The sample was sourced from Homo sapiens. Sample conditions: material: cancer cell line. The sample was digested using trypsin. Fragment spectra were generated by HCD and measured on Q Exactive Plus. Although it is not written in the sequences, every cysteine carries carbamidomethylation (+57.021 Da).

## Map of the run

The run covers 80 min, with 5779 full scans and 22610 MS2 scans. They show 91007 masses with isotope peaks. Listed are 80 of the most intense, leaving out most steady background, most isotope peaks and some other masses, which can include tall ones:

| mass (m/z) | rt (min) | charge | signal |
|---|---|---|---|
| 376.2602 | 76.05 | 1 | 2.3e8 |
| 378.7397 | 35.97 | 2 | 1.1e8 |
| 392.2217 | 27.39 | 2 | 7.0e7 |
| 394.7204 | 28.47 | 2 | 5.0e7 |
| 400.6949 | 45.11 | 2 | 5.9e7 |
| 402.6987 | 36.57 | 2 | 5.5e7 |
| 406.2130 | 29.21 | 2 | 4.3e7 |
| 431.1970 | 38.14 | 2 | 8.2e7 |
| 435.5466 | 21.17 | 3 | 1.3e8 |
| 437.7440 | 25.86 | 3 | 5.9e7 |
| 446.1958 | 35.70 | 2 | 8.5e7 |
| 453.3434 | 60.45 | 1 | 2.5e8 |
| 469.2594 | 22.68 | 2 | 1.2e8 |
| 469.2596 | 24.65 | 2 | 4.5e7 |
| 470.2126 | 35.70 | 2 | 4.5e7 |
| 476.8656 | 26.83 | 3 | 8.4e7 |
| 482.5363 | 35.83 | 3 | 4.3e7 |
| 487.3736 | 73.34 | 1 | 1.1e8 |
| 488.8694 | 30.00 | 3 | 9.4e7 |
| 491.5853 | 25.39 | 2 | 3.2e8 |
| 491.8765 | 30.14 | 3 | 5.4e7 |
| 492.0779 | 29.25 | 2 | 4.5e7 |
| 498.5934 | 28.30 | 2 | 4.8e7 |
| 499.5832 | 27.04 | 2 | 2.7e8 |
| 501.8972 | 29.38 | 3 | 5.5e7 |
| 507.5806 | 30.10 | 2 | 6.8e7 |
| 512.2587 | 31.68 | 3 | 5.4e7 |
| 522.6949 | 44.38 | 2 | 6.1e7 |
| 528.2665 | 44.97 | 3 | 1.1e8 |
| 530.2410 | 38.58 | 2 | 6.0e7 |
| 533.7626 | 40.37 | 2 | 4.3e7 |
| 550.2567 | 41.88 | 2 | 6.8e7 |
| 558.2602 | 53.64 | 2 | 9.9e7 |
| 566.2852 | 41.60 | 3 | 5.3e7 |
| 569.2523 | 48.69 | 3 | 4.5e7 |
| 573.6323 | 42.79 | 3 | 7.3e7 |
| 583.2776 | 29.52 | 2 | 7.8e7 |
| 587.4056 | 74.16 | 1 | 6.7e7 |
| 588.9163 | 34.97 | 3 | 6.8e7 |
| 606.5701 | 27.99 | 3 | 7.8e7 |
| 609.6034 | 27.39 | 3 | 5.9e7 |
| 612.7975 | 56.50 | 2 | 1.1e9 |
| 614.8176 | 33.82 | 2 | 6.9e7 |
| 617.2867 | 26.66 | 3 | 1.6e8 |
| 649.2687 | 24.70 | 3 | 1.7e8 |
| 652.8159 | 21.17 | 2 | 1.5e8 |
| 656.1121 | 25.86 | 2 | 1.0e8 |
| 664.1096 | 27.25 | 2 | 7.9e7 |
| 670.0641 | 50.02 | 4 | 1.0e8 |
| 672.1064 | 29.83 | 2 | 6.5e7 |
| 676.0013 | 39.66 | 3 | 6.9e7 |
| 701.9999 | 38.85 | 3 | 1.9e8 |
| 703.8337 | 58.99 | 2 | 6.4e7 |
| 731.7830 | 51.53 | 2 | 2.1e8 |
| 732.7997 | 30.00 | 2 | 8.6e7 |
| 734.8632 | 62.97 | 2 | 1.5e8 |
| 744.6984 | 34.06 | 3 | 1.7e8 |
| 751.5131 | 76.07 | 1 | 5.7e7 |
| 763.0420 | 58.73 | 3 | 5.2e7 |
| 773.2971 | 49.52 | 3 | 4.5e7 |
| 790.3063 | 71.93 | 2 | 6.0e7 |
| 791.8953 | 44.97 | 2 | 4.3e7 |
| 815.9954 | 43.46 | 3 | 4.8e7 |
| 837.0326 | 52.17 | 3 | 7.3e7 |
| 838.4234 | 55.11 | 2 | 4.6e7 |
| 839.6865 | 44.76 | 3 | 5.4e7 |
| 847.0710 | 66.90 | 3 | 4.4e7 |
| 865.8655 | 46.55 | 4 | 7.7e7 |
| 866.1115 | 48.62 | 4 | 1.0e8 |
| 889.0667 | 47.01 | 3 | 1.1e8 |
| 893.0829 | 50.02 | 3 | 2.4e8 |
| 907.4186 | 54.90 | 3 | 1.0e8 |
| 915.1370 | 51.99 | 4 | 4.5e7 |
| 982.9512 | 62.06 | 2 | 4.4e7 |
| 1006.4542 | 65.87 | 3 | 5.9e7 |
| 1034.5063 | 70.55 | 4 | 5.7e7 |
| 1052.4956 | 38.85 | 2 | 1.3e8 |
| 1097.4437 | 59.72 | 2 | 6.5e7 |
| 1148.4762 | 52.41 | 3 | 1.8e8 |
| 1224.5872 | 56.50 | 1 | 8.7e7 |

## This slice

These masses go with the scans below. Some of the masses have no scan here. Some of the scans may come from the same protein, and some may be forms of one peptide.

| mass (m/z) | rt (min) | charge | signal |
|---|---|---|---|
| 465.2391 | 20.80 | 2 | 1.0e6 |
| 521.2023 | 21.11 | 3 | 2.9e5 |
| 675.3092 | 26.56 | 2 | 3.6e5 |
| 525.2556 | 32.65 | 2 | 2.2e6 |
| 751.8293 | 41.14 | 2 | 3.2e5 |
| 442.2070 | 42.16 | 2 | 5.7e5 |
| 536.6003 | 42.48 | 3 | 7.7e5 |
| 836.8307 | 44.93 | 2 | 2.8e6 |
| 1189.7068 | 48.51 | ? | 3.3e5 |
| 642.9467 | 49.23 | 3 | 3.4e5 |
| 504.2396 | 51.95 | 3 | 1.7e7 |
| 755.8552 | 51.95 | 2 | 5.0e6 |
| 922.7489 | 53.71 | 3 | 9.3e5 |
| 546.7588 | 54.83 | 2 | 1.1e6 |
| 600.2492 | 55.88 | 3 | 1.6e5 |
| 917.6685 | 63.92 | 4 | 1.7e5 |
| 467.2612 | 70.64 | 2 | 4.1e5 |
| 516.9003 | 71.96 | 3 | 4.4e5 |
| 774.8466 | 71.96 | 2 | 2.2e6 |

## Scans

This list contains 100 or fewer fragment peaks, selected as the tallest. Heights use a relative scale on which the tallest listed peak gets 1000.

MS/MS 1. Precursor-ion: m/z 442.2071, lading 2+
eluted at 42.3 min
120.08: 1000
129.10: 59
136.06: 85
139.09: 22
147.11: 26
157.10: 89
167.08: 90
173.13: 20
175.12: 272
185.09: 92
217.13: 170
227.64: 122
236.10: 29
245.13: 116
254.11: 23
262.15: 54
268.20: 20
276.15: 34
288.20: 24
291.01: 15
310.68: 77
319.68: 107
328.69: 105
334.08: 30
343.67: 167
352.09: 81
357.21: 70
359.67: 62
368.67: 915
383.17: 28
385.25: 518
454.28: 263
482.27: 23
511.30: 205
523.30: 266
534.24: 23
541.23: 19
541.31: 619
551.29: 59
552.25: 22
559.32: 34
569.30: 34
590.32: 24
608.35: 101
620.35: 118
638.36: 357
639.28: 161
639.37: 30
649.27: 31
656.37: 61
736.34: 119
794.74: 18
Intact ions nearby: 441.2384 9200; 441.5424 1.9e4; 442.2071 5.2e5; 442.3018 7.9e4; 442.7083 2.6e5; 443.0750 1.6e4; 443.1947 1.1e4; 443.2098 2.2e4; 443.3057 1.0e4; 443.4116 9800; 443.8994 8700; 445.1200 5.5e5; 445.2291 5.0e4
Peak assignments:
y1 175.12
y2 288.20
y3 385.25
y4 552.25
y5 639.28
y6 736.34
y6 2+ 368.67
b2 245.13
y4-H3PO4 454.28
y4-H2O 534.24
y4-H3PO4 2+ 227.64
y5-H3PO4 541.31
y6-H3PO4 638.36
y6-H3PO4 2+ 319.68
y6-H2O 2+ 359.67
a2 217.13
PS-CO internal 157.10
PS-H2O internal 167.08
PS internal 185.09
PSS(+79.97)-H2O internal 334.08
PSS(+79.97) internal 352.09
F immonium 120.08
Likeliest peptide: FPSS(+79.97)PLR
How sure: 99%
Protein: Retinoblastoma-associated protein (RB1, P06400)

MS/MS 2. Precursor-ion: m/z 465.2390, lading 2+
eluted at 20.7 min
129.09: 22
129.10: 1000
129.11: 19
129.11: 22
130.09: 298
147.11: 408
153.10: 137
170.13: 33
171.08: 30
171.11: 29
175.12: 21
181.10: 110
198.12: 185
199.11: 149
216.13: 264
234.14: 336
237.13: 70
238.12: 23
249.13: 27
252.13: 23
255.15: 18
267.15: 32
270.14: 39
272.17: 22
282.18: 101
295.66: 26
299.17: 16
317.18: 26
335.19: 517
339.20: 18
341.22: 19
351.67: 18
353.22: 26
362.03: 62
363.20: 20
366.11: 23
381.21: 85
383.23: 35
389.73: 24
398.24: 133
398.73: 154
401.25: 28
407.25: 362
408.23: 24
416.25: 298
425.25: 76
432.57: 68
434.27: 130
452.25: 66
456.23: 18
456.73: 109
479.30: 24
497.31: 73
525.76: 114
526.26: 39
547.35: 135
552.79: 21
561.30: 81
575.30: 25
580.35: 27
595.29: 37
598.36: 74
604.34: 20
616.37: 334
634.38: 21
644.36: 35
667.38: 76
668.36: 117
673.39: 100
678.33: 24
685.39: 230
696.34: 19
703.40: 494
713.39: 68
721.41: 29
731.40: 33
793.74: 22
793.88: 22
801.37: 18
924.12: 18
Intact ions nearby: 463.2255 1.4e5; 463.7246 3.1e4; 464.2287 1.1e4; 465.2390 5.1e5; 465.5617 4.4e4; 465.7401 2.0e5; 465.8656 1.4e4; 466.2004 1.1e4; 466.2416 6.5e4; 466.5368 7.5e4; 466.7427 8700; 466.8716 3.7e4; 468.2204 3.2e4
Peak assignments:
y1 147.11
y2 234.14
y3 335.19
y4 434.27
y5 547.35
y7 801.37
b2 216.13
b5 595.29
b6 696.34
y1-H2O 129.10
y1-NH3 130.09
y3-H2O 317.18
y6-H3PO4 616.37
y7-H3PO4 703.40
b2-H2O 198.12
b2-NH3 199.11
b3-NH3 366.11
b4-H3PO4 398.24
b5-H3PO4 497.31
b6-H3PO4 598.36
b6-H2O 678.33
b7-H3PO4 685.39
p-H3PO4 2+ 416.25
p-H2O 2+ 456.23
p-NH3 2+ 456.73
Likeliest peptide: KSS(+79.97)LVTSK
How sure: 60%
Other candidates: KS(+79.97)SLVTSK (40%)
Localization is not certain.
Protein: Alpha-endosulfine (ENSA, O43768)

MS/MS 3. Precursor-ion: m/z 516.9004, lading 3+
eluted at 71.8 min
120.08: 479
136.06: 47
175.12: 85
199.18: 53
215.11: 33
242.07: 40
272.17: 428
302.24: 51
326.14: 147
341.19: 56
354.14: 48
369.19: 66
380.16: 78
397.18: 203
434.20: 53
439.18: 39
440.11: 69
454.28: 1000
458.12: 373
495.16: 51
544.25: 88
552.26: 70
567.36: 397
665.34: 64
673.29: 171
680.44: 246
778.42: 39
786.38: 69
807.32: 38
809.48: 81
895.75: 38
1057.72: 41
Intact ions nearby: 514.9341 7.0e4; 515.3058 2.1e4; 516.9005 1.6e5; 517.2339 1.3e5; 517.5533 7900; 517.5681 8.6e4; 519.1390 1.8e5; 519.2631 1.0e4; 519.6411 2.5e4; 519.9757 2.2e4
Peak assignments:
y1 175.12
y2 272.17
y3 439.18
y4 552.26
y5 665.34
y6 778.42
b5 495.16
y3-H3PO4 341.19
y4-H3PO4 454.28
y5-H3PO4 567.36
y6-H3PO4 680.44
y7-H3PO4 809.48
b4-H3PO4 326.14
b5-H3PO4 397.18
b6-H3PO4 544.25
b7-H3PO4 673.29
b8-H3PO4 786.38
F immonium 120.08
Likeliest peptide: AS(+79.97)GQAFELILS(+79.97)PR
How sure: 99%
Protein: Stathmin (STMN1, P16949)

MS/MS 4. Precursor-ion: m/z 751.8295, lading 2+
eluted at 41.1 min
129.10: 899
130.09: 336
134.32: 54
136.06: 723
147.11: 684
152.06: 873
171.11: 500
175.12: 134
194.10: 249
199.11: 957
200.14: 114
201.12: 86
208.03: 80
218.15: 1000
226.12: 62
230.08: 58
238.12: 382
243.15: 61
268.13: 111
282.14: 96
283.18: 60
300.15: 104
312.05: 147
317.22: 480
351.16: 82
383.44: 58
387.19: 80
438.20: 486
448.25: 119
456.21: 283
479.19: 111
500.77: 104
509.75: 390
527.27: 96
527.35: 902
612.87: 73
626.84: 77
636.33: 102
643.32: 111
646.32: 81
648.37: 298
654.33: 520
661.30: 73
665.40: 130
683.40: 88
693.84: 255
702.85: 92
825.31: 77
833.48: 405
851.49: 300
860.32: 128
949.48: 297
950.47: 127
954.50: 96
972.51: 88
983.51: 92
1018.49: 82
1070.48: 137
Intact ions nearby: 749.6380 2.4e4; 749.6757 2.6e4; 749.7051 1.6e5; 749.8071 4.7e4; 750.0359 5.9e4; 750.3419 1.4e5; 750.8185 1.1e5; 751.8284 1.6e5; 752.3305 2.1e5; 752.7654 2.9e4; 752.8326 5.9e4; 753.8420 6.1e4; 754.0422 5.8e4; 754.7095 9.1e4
Peak assignments:
y1 147.11
y2 218.15
y3 317.22
y5 527.35
y9 949.48
b2 199.11
b3 300.15
b4 387.19
y1-H2O 129.10
y1-NH3 130.09
y2-H2O 200.14
y2-NH3 201.12
y7-H3PO4 683.40
y9-H3PO4 851.49
y10-H3PO4 1018.49
y10-H3PO4 2+ 509.75
b3-H2O 282.14
b5-H3PO4 456.21
a2 171.11
p-H3PO4 2+ 702.85
Likeliest peptide: TPTSS(+79.97)PASS(+79.97)PLVAK
How sure: 70%
Other candidates: TPTSS(+79.97)PAS(+79.97)SPLVAK (25%)
Localization is not certain.
Protein: Ribosomal RNA processing protein 1 homolog B (RRP1B, Q14684)

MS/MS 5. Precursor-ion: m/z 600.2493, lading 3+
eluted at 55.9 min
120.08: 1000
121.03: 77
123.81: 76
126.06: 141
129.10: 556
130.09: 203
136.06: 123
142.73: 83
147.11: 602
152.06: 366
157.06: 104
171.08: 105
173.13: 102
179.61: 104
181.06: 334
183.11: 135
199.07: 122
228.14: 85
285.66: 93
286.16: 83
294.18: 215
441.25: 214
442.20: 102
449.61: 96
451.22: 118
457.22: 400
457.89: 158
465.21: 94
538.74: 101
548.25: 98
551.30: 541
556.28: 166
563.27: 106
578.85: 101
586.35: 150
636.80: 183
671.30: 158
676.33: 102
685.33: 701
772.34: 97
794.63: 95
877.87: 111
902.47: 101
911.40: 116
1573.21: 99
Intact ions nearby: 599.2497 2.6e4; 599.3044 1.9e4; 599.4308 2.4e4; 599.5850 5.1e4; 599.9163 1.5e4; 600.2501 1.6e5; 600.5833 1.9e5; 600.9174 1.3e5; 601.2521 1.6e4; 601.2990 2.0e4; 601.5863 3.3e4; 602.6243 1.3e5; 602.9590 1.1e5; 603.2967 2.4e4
Peak assignments:
y1 147.11
y2 294.18
y3 441.25
y4 556.28
y5 671.30
y6 772.34
y1-H2O 129.10
y1-NH3 130.09
y10-H3PO4 2+ 563.27
y11-H3PO4 2+ 636.80
y12-H3PO4 2+ 685.33
b2-H2O 199.07
b9-H3PO4 2+ 465.21
F immonium 120.08
Likeliest peptide: ESDPFRGS(+79.97)ATDDFFK
How sure: 98%
Protein: Epidermal growth factor receptor substrate 15-like 1 (EPS15L1, Q9UBC2)

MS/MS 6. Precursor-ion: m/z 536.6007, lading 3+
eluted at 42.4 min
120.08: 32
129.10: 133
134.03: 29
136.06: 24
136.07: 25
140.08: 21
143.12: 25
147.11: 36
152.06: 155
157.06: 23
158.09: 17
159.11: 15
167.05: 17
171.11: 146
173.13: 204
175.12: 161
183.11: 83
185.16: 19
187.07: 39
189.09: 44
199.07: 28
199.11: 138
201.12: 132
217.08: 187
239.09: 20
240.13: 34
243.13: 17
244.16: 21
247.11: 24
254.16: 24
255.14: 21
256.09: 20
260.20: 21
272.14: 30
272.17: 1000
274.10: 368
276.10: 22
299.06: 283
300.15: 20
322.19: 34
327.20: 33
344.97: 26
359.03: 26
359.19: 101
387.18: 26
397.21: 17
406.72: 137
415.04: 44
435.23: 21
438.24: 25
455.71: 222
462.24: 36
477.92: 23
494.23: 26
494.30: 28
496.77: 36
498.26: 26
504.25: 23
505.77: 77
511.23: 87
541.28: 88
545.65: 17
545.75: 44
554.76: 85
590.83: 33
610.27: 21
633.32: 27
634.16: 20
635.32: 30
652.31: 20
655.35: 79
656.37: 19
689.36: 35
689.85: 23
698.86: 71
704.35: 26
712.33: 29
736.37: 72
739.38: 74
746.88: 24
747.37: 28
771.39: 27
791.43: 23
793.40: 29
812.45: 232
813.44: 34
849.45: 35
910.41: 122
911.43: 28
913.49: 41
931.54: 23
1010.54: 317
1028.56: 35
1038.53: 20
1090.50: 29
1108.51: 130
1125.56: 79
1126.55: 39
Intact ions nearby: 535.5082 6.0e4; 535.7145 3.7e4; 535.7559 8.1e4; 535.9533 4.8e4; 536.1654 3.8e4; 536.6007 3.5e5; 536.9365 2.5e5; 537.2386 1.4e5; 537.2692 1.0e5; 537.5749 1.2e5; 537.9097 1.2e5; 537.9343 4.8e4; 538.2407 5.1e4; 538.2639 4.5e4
Peak assignments:
y1 175.12
y2 272.17
y5 712.33
y7 910.41
y7 2+ 455.71
y9 1108.51
y9 2+ 554.76
y12 2+ 704.35
b2 201.12
b4 387.18
y1-NH3 158.09
y2-H2O 254.16
y2-NH3 255.14
y7-H3PO4 812.45
y7-H3PO4 2+ 406.72
y8-H3PO4 913.49
y9-H3PO4 1010.54
y9-H2O 1090.50
y9-H3PO4 2+ 505.77
y9-H2O 2+ 545.75
y11-H3PO4 2+ 590.83
y12-H3PO4 2+ 655.35
y13-H3PO4 2+ 698.86
b2-H2O 183.11
a2 173.13
a4 359.19
GL-CO internal 143.12
GL internal 171.11
EG internal 187.07
SE-CO internal 189.09
SE-H2O internal 199.07
PT internal 199.11
SE internal 217.08
SEG-H2O internal 256.09
SEG internal 274.10
EGL internal 300.15
PTK internal 327.20
EGLP internal 397.21
Likeliest peptide: ISEGLPTPTKMT(+79.97)PR
How sure: 60%
Other candidates: ISEGLPTPT(+79.97)KMTPR (40%)
Localization is not certain.
Protein: Retinoblastoma-associated protein (RB1, P06400)

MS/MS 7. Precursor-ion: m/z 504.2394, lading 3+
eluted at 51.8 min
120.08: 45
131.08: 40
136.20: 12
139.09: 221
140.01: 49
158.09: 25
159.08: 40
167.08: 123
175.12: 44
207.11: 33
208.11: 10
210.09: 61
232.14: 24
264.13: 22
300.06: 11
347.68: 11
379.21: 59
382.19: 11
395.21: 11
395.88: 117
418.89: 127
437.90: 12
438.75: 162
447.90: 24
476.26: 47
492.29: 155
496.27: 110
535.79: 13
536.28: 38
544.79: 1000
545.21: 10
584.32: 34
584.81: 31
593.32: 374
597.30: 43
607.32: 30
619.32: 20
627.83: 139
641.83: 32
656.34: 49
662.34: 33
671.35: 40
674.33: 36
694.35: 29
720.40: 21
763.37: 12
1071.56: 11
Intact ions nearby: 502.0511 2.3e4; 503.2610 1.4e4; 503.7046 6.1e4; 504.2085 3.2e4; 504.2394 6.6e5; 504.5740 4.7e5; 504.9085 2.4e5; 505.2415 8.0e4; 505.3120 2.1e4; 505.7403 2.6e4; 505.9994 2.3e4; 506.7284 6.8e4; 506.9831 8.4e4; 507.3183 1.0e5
Peak assignments:
y1 175.12
y2 232.14
y3 379.21
y4 492.29
y5 607.32
y6 720.40
y7 2+ 438.75
y8 2+ 496.27
y9 2+ 544.79
y10 2+ 593.32
y10 3+ 395.88
b2 159.08
y1-NH3 158.09
y9-NH3 1071.56
y9-H2O 2+ 535.79
y9-NH3 2+ 536.28
y10-H2O 2+ 584.32
y10-NH3 2+ 584.81
y11-H3PO4 2+ 627.83
y12-H3PO4 2+ 671.35
a2 131.08
PDRID internal 597.30
PPDRID internal 694.35
F immonium 120.08
Likeliest peptide: ASS(+79.97)PPDRIDIFGR
How sure: 99%
Protein: Arginine and glutamate-rich protein 1 (ARGLU1, Q9NWB6)

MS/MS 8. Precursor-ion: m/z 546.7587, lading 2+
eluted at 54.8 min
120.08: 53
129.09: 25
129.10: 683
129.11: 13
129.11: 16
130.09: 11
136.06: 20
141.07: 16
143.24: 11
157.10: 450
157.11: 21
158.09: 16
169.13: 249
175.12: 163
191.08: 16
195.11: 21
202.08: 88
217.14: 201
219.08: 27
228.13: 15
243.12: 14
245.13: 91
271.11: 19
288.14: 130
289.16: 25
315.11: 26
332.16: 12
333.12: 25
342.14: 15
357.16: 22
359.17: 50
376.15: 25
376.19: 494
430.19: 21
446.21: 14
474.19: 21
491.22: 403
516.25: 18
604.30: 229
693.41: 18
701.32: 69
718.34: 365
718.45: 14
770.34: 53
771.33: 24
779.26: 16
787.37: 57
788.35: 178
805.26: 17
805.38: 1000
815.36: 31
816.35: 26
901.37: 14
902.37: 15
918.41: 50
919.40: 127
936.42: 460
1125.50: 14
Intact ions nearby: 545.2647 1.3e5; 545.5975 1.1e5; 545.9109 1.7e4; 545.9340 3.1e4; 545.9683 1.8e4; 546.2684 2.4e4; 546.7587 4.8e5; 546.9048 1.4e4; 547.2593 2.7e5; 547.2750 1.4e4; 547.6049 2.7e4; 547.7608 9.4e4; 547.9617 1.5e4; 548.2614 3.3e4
Peak assignments:
y1 175.12
y2 289.16
y3 376.19
y4 491.22
y5 604.30
y6 718.34
y7 805.38
y8 936.42
b1 157.10
b2 288.14
y1-H2O 157.11
y1-NH3 158.09
y3-NH3 359.17
y4-NH3 474.19
y6-NH3 701.32
y7-H2O 787.37
y7-NH3 788.35
y8-NH3 919.40
b3-H2O 357.16
b8-NH3 901.37
a1 129.10
MS-CO internal 191.08
SN internal 202.08
MS internal 219.08
NL internal 228.13
MSN-H2O internal 315.11
MSN internal 333.12
SNLD internal 430.19
MSNL internal 446.21
R immonium 129.11
b8-NH3 iso1 902.37
Likeliest peptide: (+43.01)-LMSNLDSNR
How sure: 85%
Protein: Protein S100-A4 (S100A4, P26447)

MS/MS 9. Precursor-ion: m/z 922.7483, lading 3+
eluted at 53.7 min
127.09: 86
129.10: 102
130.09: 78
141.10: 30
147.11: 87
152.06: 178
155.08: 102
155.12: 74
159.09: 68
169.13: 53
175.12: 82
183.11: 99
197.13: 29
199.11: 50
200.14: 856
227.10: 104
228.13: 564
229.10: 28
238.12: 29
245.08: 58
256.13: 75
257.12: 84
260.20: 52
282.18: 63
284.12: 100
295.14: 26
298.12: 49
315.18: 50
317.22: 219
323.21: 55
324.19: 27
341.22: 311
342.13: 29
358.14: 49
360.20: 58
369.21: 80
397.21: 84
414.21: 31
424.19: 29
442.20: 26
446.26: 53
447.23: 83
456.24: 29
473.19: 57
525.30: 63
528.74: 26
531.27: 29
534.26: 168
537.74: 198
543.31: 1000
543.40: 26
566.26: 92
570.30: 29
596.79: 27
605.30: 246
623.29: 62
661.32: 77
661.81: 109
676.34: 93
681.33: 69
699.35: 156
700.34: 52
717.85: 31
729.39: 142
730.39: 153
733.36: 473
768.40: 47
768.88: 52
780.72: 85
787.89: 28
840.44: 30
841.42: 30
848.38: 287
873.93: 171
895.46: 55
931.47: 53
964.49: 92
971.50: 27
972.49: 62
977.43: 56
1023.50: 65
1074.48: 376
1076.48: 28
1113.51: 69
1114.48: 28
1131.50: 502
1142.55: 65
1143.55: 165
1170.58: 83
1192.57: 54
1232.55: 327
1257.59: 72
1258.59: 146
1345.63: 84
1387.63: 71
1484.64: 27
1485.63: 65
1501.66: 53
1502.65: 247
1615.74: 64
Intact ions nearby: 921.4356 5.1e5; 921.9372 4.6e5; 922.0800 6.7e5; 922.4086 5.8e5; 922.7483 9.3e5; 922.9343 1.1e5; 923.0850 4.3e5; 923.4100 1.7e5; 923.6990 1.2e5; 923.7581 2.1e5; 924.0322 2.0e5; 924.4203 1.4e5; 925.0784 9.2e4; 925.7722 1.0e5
Peak assignments:
y1 175.12
y4 360.20
y5 447.23
y6 534.26
y7 605.30
y8 676.34
y9 733.36
y10 848.38
y11 977.43
y12 1074.48
y12 2+ 537.74
y13 1131.50
y13 2+ 566.26
y14 1232.55
y15 1345.63
b2 155.08
b3 256.13
b4 442.20
b5 570.30
b6 699.35
b8 895.46
y12-H2O 2+ 528.74
b3-H2O 238.12
b4-H2O 424.19
b6-H2O 681.33
b9-H3PO4 964.49
b10-H3PO4 2+ 531.27
b11-H3PO4 1192.57
b11-H3PO4 2+ 596.79
b12-H3PO4 2+ 661.32
b13-H3PO4 2+ 717.85
a2 127.09
a3 228.13
a4 414.21
PV-CO internal 169.13
PV internal 197.13
PT internal 199.11
EP internal 227.10
PM internal 229.10
ED internal 245.08
GPE internal 284.12
WK internal 315.18
PED internal 342.13
PME internal 358.14
LTGP internal 369.21
W immonium 159.09
b12-H3PO4 2+ iso1 661.81
Likeliest peptide: GPTWKEPVS(+79.97)PMELTGPEDGAASSGAGR isolated at M+2
How sure: 99%
Protein: Lysine-specific demethylase 4B (KDM4B, O94953)

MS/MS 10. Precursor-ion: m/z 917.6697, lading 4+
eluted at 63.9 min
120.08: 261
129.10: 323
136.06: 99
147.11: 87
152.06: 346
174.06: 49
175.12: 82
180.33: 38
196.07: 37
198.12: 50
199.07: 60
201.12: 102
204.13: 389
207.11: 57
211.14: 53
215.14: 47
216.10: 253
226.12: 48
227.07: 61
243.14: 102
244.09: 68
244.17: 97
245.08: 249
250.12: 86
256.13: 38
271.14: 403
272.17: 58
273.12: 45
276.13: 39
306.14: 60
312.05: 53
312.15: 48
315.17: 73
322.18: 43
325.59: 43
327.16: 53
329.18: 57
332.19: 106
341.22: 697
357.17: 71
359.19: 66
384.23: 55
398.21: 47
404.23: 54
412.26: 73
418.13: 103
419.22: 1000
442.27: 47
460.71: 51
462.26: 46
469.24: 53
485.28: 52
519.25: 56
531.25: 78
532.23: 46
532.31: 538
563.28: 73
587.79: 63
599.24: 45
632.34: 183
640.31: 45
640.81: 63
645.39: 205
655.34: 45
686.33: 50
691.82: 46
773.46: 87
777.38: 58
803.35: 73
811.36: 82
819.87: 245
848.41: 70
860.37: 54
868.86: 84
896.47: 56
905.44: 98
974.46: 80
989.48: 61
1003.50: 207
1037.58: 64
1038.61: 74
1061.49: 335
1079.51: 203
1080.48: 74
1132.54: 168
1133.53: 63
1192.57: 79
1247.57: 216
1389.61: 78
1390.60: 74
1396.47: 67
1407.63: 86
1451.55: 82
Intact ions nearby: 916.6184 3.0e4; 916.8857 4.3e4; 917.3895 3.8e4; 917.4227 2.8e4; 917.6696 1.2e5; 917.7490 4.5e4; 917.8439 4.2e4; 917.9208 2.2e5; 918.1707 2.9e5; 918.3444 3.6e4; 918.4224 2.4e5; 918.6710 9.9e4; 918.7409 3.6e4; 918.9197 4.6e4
Peak assignments:
y1 147.11
y2 204.13
y3 332.19
y4 419.22
y5 532.31
y6 645.39
y7 773.46
y9 1003.50
y10 1132.54
y11 1247.57
b3 404.23
b4 519.25
b5 632.34
b7 848.41
b8 905.44
b10 1079.51
b11 1192.57
b12 2+ 640.31
b25 2+ 1390.60
y1-H2O 129.10
y3-NH3 315.17
b9-H2O 974.46
b10-H2O 1061.49
b10-H2O 2+ 531.25
b11-H2O 2+ 587.79
LS internal 201.12
SQ internal 216.10
ED-H2O internal 227.07
QD internal 244.09
ED internal 245.08
SQG internal 273.12
FQ internal 276.13
ISQ internal 329.18
QDL internal 357.17
ISQL internal 442.27
F immonium 120.08
b12 2+ iso1 640.81
Likeliest peptide: KFQDLSEGSSISQLS(+79.97)FAEDISADEDDQILSQGK
How sure: 45%
Other candidates: KFQDLSEGSSISQLSFAEDIS(+79.97)ADEDDQILSQGK (25%); KFQDLSEGSSIS(+79.97)QLSFAEDISADEDDQILSQGK (15%); KFQDLSEGS(+79.97)SISQLSFAEDISADEDDQILSQGK (5%)
Localization is not certain.
Protein: Ribosomal RNA processing protein 1 homolog B (RRP1B, Q14684)

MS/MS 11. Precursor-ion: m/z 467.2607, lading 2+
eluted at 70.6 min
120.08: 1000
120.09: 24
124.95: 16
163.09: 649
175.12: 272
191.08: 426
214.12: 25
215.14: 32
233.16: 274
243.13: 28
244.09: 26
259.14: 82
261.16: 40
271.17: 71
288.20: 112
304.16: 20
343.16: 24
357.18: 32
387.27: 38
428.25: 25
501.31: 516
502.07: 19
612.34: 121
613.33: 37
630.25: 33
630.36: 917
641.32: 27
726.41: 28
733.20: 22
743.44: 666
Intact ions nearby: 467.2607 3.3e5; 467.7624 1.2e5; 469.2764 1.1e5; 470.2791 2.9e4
Peak assignments:
y1 175.12
y6 743.44
b1 191.08
b2 304.16
b5 630.36
y6-NH3 726.41
b5-H2O 612.34
b5-NH3 613.33
a1 163.09
NV internal 214.12
IE-CO internal 215.14
IE internal 243.13
F immonium 120.08
Likeliest peptide: (+43.01)-FLNVIER
How sure: 85%
Protein: Lysine-specific demethylase 4B (KDM4B, O94953)

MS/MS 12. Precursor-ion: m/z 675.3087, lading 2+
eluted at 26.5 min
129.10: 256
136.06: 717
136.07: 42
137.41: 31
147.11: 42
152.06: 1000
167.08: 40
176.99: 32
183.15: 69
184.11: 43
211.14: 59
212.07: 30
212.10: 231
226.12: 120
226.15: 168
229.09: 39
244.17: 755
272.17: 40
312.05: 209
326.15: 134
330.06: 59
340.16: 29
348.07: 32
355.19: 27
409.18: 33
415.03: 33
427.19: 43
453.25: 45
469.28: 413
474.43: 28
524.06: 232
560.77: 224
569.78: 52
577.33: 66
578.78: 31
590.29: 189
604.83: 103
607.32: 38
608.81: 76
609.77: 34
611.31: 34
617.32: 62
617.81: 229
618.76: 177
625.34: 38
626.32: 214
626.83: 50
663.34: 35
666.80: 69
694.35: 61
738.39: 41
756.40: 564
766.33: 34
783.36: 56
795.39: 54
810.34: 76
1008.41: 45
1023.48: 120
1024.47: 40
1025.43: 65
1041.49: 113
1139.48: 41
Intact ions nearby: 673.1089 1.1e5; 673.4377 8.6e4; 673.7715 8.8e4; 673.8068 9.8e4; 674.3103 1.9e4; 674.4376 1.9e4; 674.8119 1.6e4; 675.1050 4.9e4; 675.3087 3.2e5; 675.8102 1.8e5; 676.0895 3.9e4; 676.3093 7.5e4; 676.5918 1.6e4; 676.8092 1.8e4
Peak assignments:
y1 147.11
y2 244.17
y4 469.28
y7 810.34
y9 1025.43
y10 1139.48
y11 2+ 618.76
b2 211.14
y1-H2O 129.10
y2-H2O 226.15
y3-NH3 355.19
y9-NH3 1008.41
y10-H3PO4 1041.49
y11-H3PO4 2+ 569.78
b8-H3PO4 783.36
a2 183.15
p-H3PO4 2+ 626.32
p-NH3 2+ 666.80
PNN internal 326.15
PNNT internal 427.19
Likeliest peptide: LPNNTSSS(+79.97)PQPK
How sure: 45%
Other candidates: LPNNTS(+79.97)SSPQPK (30%); LPNNTSS(+79.97)SPQPK (25%)
Localization is not certain.
Protein: Cellular tumor antigen p53 (TP53, P04637)

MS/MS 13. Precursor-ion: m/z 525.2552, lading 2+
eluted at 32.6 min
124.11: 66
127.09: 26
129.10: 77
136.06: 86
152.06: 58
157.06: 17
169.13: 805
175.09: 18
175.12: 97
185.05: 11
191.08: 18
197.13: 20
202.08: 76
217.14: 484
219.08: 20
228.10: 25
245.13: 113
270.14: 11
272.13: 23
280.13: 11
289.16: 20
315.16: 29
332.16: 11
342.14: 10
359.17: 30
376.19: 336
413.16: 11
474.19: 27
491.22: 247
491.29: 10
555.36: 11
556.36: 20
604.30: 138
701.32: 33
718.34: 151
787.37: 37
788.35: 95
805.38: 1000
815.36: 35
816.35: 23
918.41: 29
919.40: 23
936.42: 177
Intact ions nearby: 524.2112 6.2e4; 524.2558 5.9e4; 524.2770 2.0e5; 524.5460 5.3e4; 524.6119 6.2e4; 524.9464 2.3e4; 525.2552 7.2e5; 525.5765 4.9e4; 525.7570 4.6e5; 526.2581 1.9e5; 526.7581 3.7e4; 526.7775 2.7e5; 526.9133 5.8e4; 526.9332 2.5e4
Against scan 8, the neutral mass is about 43.01 Da lighter. Shared peaks include that scan's y1, y2, y3, y4, y5, y6, y7 and y8. Shifted by that mass: that scan's b2 to 245.13.
Peak assignments:
y1 175.12
y2 289.16
y3 376.19
y4 491.22
y5 604.30
y6 718.34
y7 805.38
y8 936.42
b2 245.13
b3 332.16
y2-NH3 272.13
y3-NH3 359.17
y4-NH3 474.19
y6-NH3 701.32
y7-H2O 787.37
y7-NH3 788.35
y8-H2O 918.41
y8-NH3 919.40
a2 217.14
MS-CO internal 191.08
SN internal 202.08
MS internal 219.08
SNL internal 315.16
Likeliest peptide: LMSNLDSNR
How sure: 99%
Protein: Protein S100-A4 (S100A4, P26447)

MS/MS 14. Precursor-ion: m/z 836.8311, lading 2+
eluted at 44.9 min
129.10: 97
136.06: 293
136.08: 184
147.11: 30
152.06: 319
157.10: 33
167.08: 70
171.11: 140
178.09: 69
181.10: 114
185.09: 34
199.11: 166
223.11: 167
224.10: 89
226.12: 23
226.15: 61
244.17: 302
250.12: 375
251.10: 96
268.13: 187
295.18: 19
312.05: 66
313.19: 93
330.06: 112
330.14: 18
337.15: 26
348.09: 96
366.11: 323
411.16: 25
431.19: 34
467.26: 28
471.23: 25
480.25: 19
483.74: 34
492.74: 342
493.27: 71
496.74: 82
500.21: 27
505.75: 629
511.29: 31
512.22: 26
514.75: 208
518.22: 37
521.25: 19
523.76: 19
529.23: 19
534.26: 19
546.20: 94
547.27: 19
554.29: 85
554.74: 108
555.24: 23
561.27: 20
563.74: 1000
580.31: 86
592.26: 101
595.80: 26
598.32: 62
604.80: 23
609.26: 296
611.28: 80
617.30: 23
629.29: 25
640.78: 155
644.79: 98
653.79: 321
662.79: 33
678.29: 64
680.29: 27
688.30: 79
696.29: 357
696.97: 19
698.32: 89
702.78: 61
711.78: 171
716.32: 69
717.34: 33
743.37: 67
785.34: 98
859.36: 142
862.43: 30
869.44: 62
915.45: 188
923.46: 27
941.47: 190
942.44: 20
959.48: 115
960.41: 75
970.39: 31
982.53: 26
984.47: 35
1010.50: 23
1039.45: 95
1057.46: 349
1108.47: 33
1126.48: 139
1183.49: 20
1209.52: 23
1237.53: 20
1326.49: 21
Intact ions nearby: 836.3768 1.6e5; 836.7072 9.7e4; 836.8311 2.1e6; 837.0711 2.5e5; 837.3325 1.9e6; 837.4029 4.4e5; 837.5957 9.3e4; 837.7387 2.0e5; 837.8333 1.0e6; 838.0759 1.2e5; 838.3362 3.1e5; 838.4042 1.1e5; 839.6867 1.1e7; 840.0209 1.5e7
Peak assignments:
y1 147.11
y2 244.17
y3 411.16
y5 609.26
y6 696.29
y7 859.36
y8 960.41
y9 1057.46
y9 2+ 529.23
y12 2+ 711.78
b2 251.10
y1-H2O 129.10
y2-H2O 226.15
y3-H3PO4 313.19
y5-H3PO4 511.29
y6-H3PO4 598.32
y6-H2O 678.29
y8-H3PO4 862.43
y9-H3PO4 959.48
y9-H2O 1039.45
y9-H3PO4 2+ 480.25
y10-H3PO4 1126.48
y10-H3PO4 2+ 563.74
y12-H3PO4 2+ 662.79
y12-H2O 2+ 702.78
b3-H2O 330.14
b4-H2O 431.19
b5-H3PO4 518.22
b7-H3PO4 716.32
a2 223.11
PTS(+79.97)-H2O internal 348.09
PTS(+79.97) internal 366.11
Y immonium 136.08
Likeliest peptide: YSPTS(+79.97)PTYSPTS(+79.97)PK
How sure: 95%
Protein: DNA-directed RNA polymerase II subunit RPB1 (POLR2A, P24928)

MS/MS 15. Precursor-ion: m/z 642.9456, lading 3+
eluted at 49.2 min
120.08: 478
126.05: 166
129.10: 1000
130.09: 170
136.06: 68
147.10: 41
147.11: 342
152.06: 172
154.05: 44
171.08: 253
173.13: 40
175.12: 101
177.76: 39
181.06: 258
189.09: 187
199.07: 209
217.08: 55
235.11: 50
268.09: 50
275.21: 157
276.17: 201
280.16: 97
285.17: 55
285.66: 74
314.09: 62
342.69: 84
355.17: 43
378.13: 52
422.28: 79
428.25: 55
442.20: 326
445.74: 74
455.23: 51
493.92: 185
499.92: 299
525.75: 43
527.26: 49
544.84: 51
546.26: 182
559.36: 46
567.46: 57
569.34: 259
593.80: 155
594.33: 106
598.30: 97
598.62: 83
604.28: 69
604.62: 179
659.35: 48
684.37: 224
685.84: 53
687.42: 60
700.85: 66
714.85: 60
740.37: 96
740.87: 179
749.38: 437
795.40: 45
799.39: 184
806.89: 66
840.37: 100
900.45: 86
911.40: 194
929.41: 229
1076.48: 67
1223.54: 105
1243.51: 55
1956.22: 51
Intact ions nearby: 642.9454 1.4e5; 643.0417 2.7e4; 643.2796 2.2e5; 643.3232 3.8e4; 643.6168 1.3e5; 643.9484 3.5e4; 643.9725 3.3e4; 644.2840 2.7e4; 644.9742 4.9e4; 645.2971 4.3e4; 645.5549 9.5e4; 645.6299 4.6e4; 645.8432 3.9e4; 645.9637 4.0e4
Compared with scan 5, the neutral mass is about 128.09 Da heavier. Recurring here: scan 5's y1. Shifted by that mass: scan 5's y2 to 422.28 (y3 here), y3 to 569.34 (y4 here), y4 to 684.37 (y5 here), y5 to 799.39 (y6 here), y6 to 900.45 (y7 here).
Peak assignments:
y1 147.11
y2 275.21
y3 422.28
y4 569.34
y4 2+ 285.17
y5 684.37
y5 2+ 342.69
y6 799.39
y7 900.45
b2 217.08
y1-H2O 129.10
y1-NH3 130.09
y12-H3PO4 2+ 700.85
y13-H3PO4 2+ 749.38
y14-H3PO4 2+ 806.89
b2-H2O 199.07
b3-H2O 314.09
b9-H3PO4 929.41
a2 189.09
DDF internal 378.13
F immonium 120.08
Likeliest peptide: ESDPFRGS(+79.97)ATDDFFKK
How sure: 98%
Protein: Epidermal growth factor receptor substrate 15-like 1 (EPS15L1, Q9UBC2)

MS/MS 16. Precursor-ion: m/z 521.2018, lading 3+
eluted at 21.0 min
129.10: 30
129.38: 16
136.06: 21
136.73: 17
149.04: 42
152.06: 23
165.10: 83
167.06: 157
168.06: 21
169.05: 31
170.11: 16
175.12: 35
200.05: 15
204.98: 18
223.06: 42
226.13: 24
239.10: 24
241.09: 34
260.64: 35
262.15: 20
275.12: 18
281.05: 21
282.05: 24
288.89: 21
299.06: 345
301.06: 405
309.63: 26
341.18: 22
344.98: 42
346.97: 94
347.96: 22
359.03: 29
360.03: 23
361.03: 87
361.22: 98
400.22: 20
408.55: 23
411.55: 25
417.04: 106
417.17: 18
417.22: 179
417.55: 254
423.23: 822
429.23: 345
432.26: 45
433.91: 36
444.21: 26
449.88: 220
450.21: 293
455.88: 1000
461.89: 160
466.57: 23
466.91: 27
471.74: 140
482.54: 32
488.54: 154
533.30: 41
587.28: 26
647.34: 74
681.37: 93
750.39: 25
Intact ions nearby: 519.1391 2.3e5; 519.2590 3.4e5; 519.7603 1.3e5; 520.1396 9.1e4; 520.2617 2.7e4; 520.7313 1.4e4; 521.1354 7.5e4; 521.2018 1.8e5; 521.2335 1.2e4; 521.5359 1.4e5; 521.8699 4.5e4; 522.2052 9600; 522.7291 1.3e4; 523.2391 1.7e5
Peak assignments:
y1 175.12
y2 262.15
y3 361.22
y4 432.26
y5 533.30
y6 647.34
b2-H3PO4 226.13
b4-H3PO4 2+ 275.12
p-H3PO4 3+ 488.54
Likeliest peptide: S(+79.97)RS(+79.97)RS(+79.97)TNTAVSR
How sure: 55%
Other candidates: S(+79.97)RS(+79.97)RST(+79.97)NTAVSR (25%); S(+79.97)RSRS(+79.97)T(+79.97)NTAVSR (10%)
Localization is not certain.
Protein: Arginine and glutamate-rich protein 1 (ARGLU1, Q9NWB6)

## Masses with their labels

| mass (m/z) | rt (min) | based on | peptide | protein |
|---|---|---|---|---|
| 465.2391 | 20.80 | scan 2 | KSS(+79.97)LVTSK (site uncertain) | ENSA |
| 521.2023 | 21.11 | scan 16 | S(+79.97)RS(+79.97)RS(+79.97)TNTAVSR (site uncertain) | ARGLU1 |
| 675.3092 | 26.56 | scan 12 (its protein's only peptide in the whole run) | LPNNTSSS(+79.97)PQPK (site uncertain) | TP53 (rests on one peptide) |
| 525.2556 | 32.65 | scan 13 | LMSNLDSNR | S100A4 |
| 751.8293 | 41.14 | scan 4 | TPTSS(+79.97)PASS(+79.97)PLVAK (site uncertain) | RRP1B |
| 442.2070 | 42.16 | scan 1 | FPSS(+79.97)PLR | RB1 |
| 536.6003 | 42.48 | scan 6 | ISEGLPTPTKMT(+79.97)PR (site uncertain) | RB1 |
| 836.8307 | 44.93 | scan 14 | YSPTS(+79.97)PTYSPTS(+79.97)PK | POLR2A |
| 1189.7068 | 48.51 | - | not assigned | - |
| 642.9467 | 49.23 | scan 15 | ESDPFRGS(+79.97)ATDDFFKK | EPS15L1 |
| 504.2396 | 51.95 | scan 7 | ASS(+79.97)PPDRIDIFGR | ARGLU1 |
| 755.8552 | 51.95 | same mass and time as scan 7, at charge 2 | ASS(+79.97)PPDRIDIFGR | ARGLU1 |
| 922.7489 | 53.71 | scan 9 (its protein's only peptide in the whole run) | GPTWKEPVS(+79.97)PMELTGPEDGAASSGAGR isolated at M+2 | KDM4B (rests on one peptide) |
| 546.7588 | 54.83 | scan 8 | (+43.01)-LMSNLDSNR | S100A4 |
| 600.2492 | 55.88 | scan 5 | ESDPFRGS(+79.97)ATDDFFK | EPS15L1 |
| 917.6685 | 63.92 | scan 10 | KFQDLSEGSSISQLS(+79.97)FAEDISADEDDQILSQGK (site uncertain) | RRP1B |
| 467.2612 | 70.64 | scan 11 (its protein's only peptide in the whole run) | (+43.01)-FLNVIER | KDM4B (rests on one peptide) |
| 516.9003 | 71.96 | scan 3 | AS(+79.97)GQAFELILS(+79.97)PR | STMN1 |
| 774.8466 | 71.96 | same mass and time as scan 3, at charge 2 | AS(+79.97)GQAFELILS(+79.97)PR | STMN1 |

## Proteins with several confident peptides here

- Scans 1 and 6: 2 peptides of Retinoblastoma-associated protein (RB1, P06400). These scans cover residues 792-798 and 815-828 of its 928 residues.
- Scans 4 and 10: 2 peptides of Ribosomal RNA processing protein 1 homolog B (RRP1B, Q14684). These scans cover residues 330-362 and 728-741 of its 758 residues.
- Scans 5 and 15: 2 peptides of Epidermal growth factor receptor substrate 15-like 1 (EPS15L1, Q9UBC2). These scans cover residues 665-680 of its 864 residues.
- Scans 7 and 16: 2 peptides of Arginine and glutamate-rich protein 1 (ARGLU1, Q9NWB6). These scans cover residues 56-67 and 75-87 of its 273 residues.
- Scans 9 and 11: 2 peptides of Lysine-specific demethylase 4B (KDM4B, O94953). These scans cover residues 558-584 and 829-835 of its 1096 residues.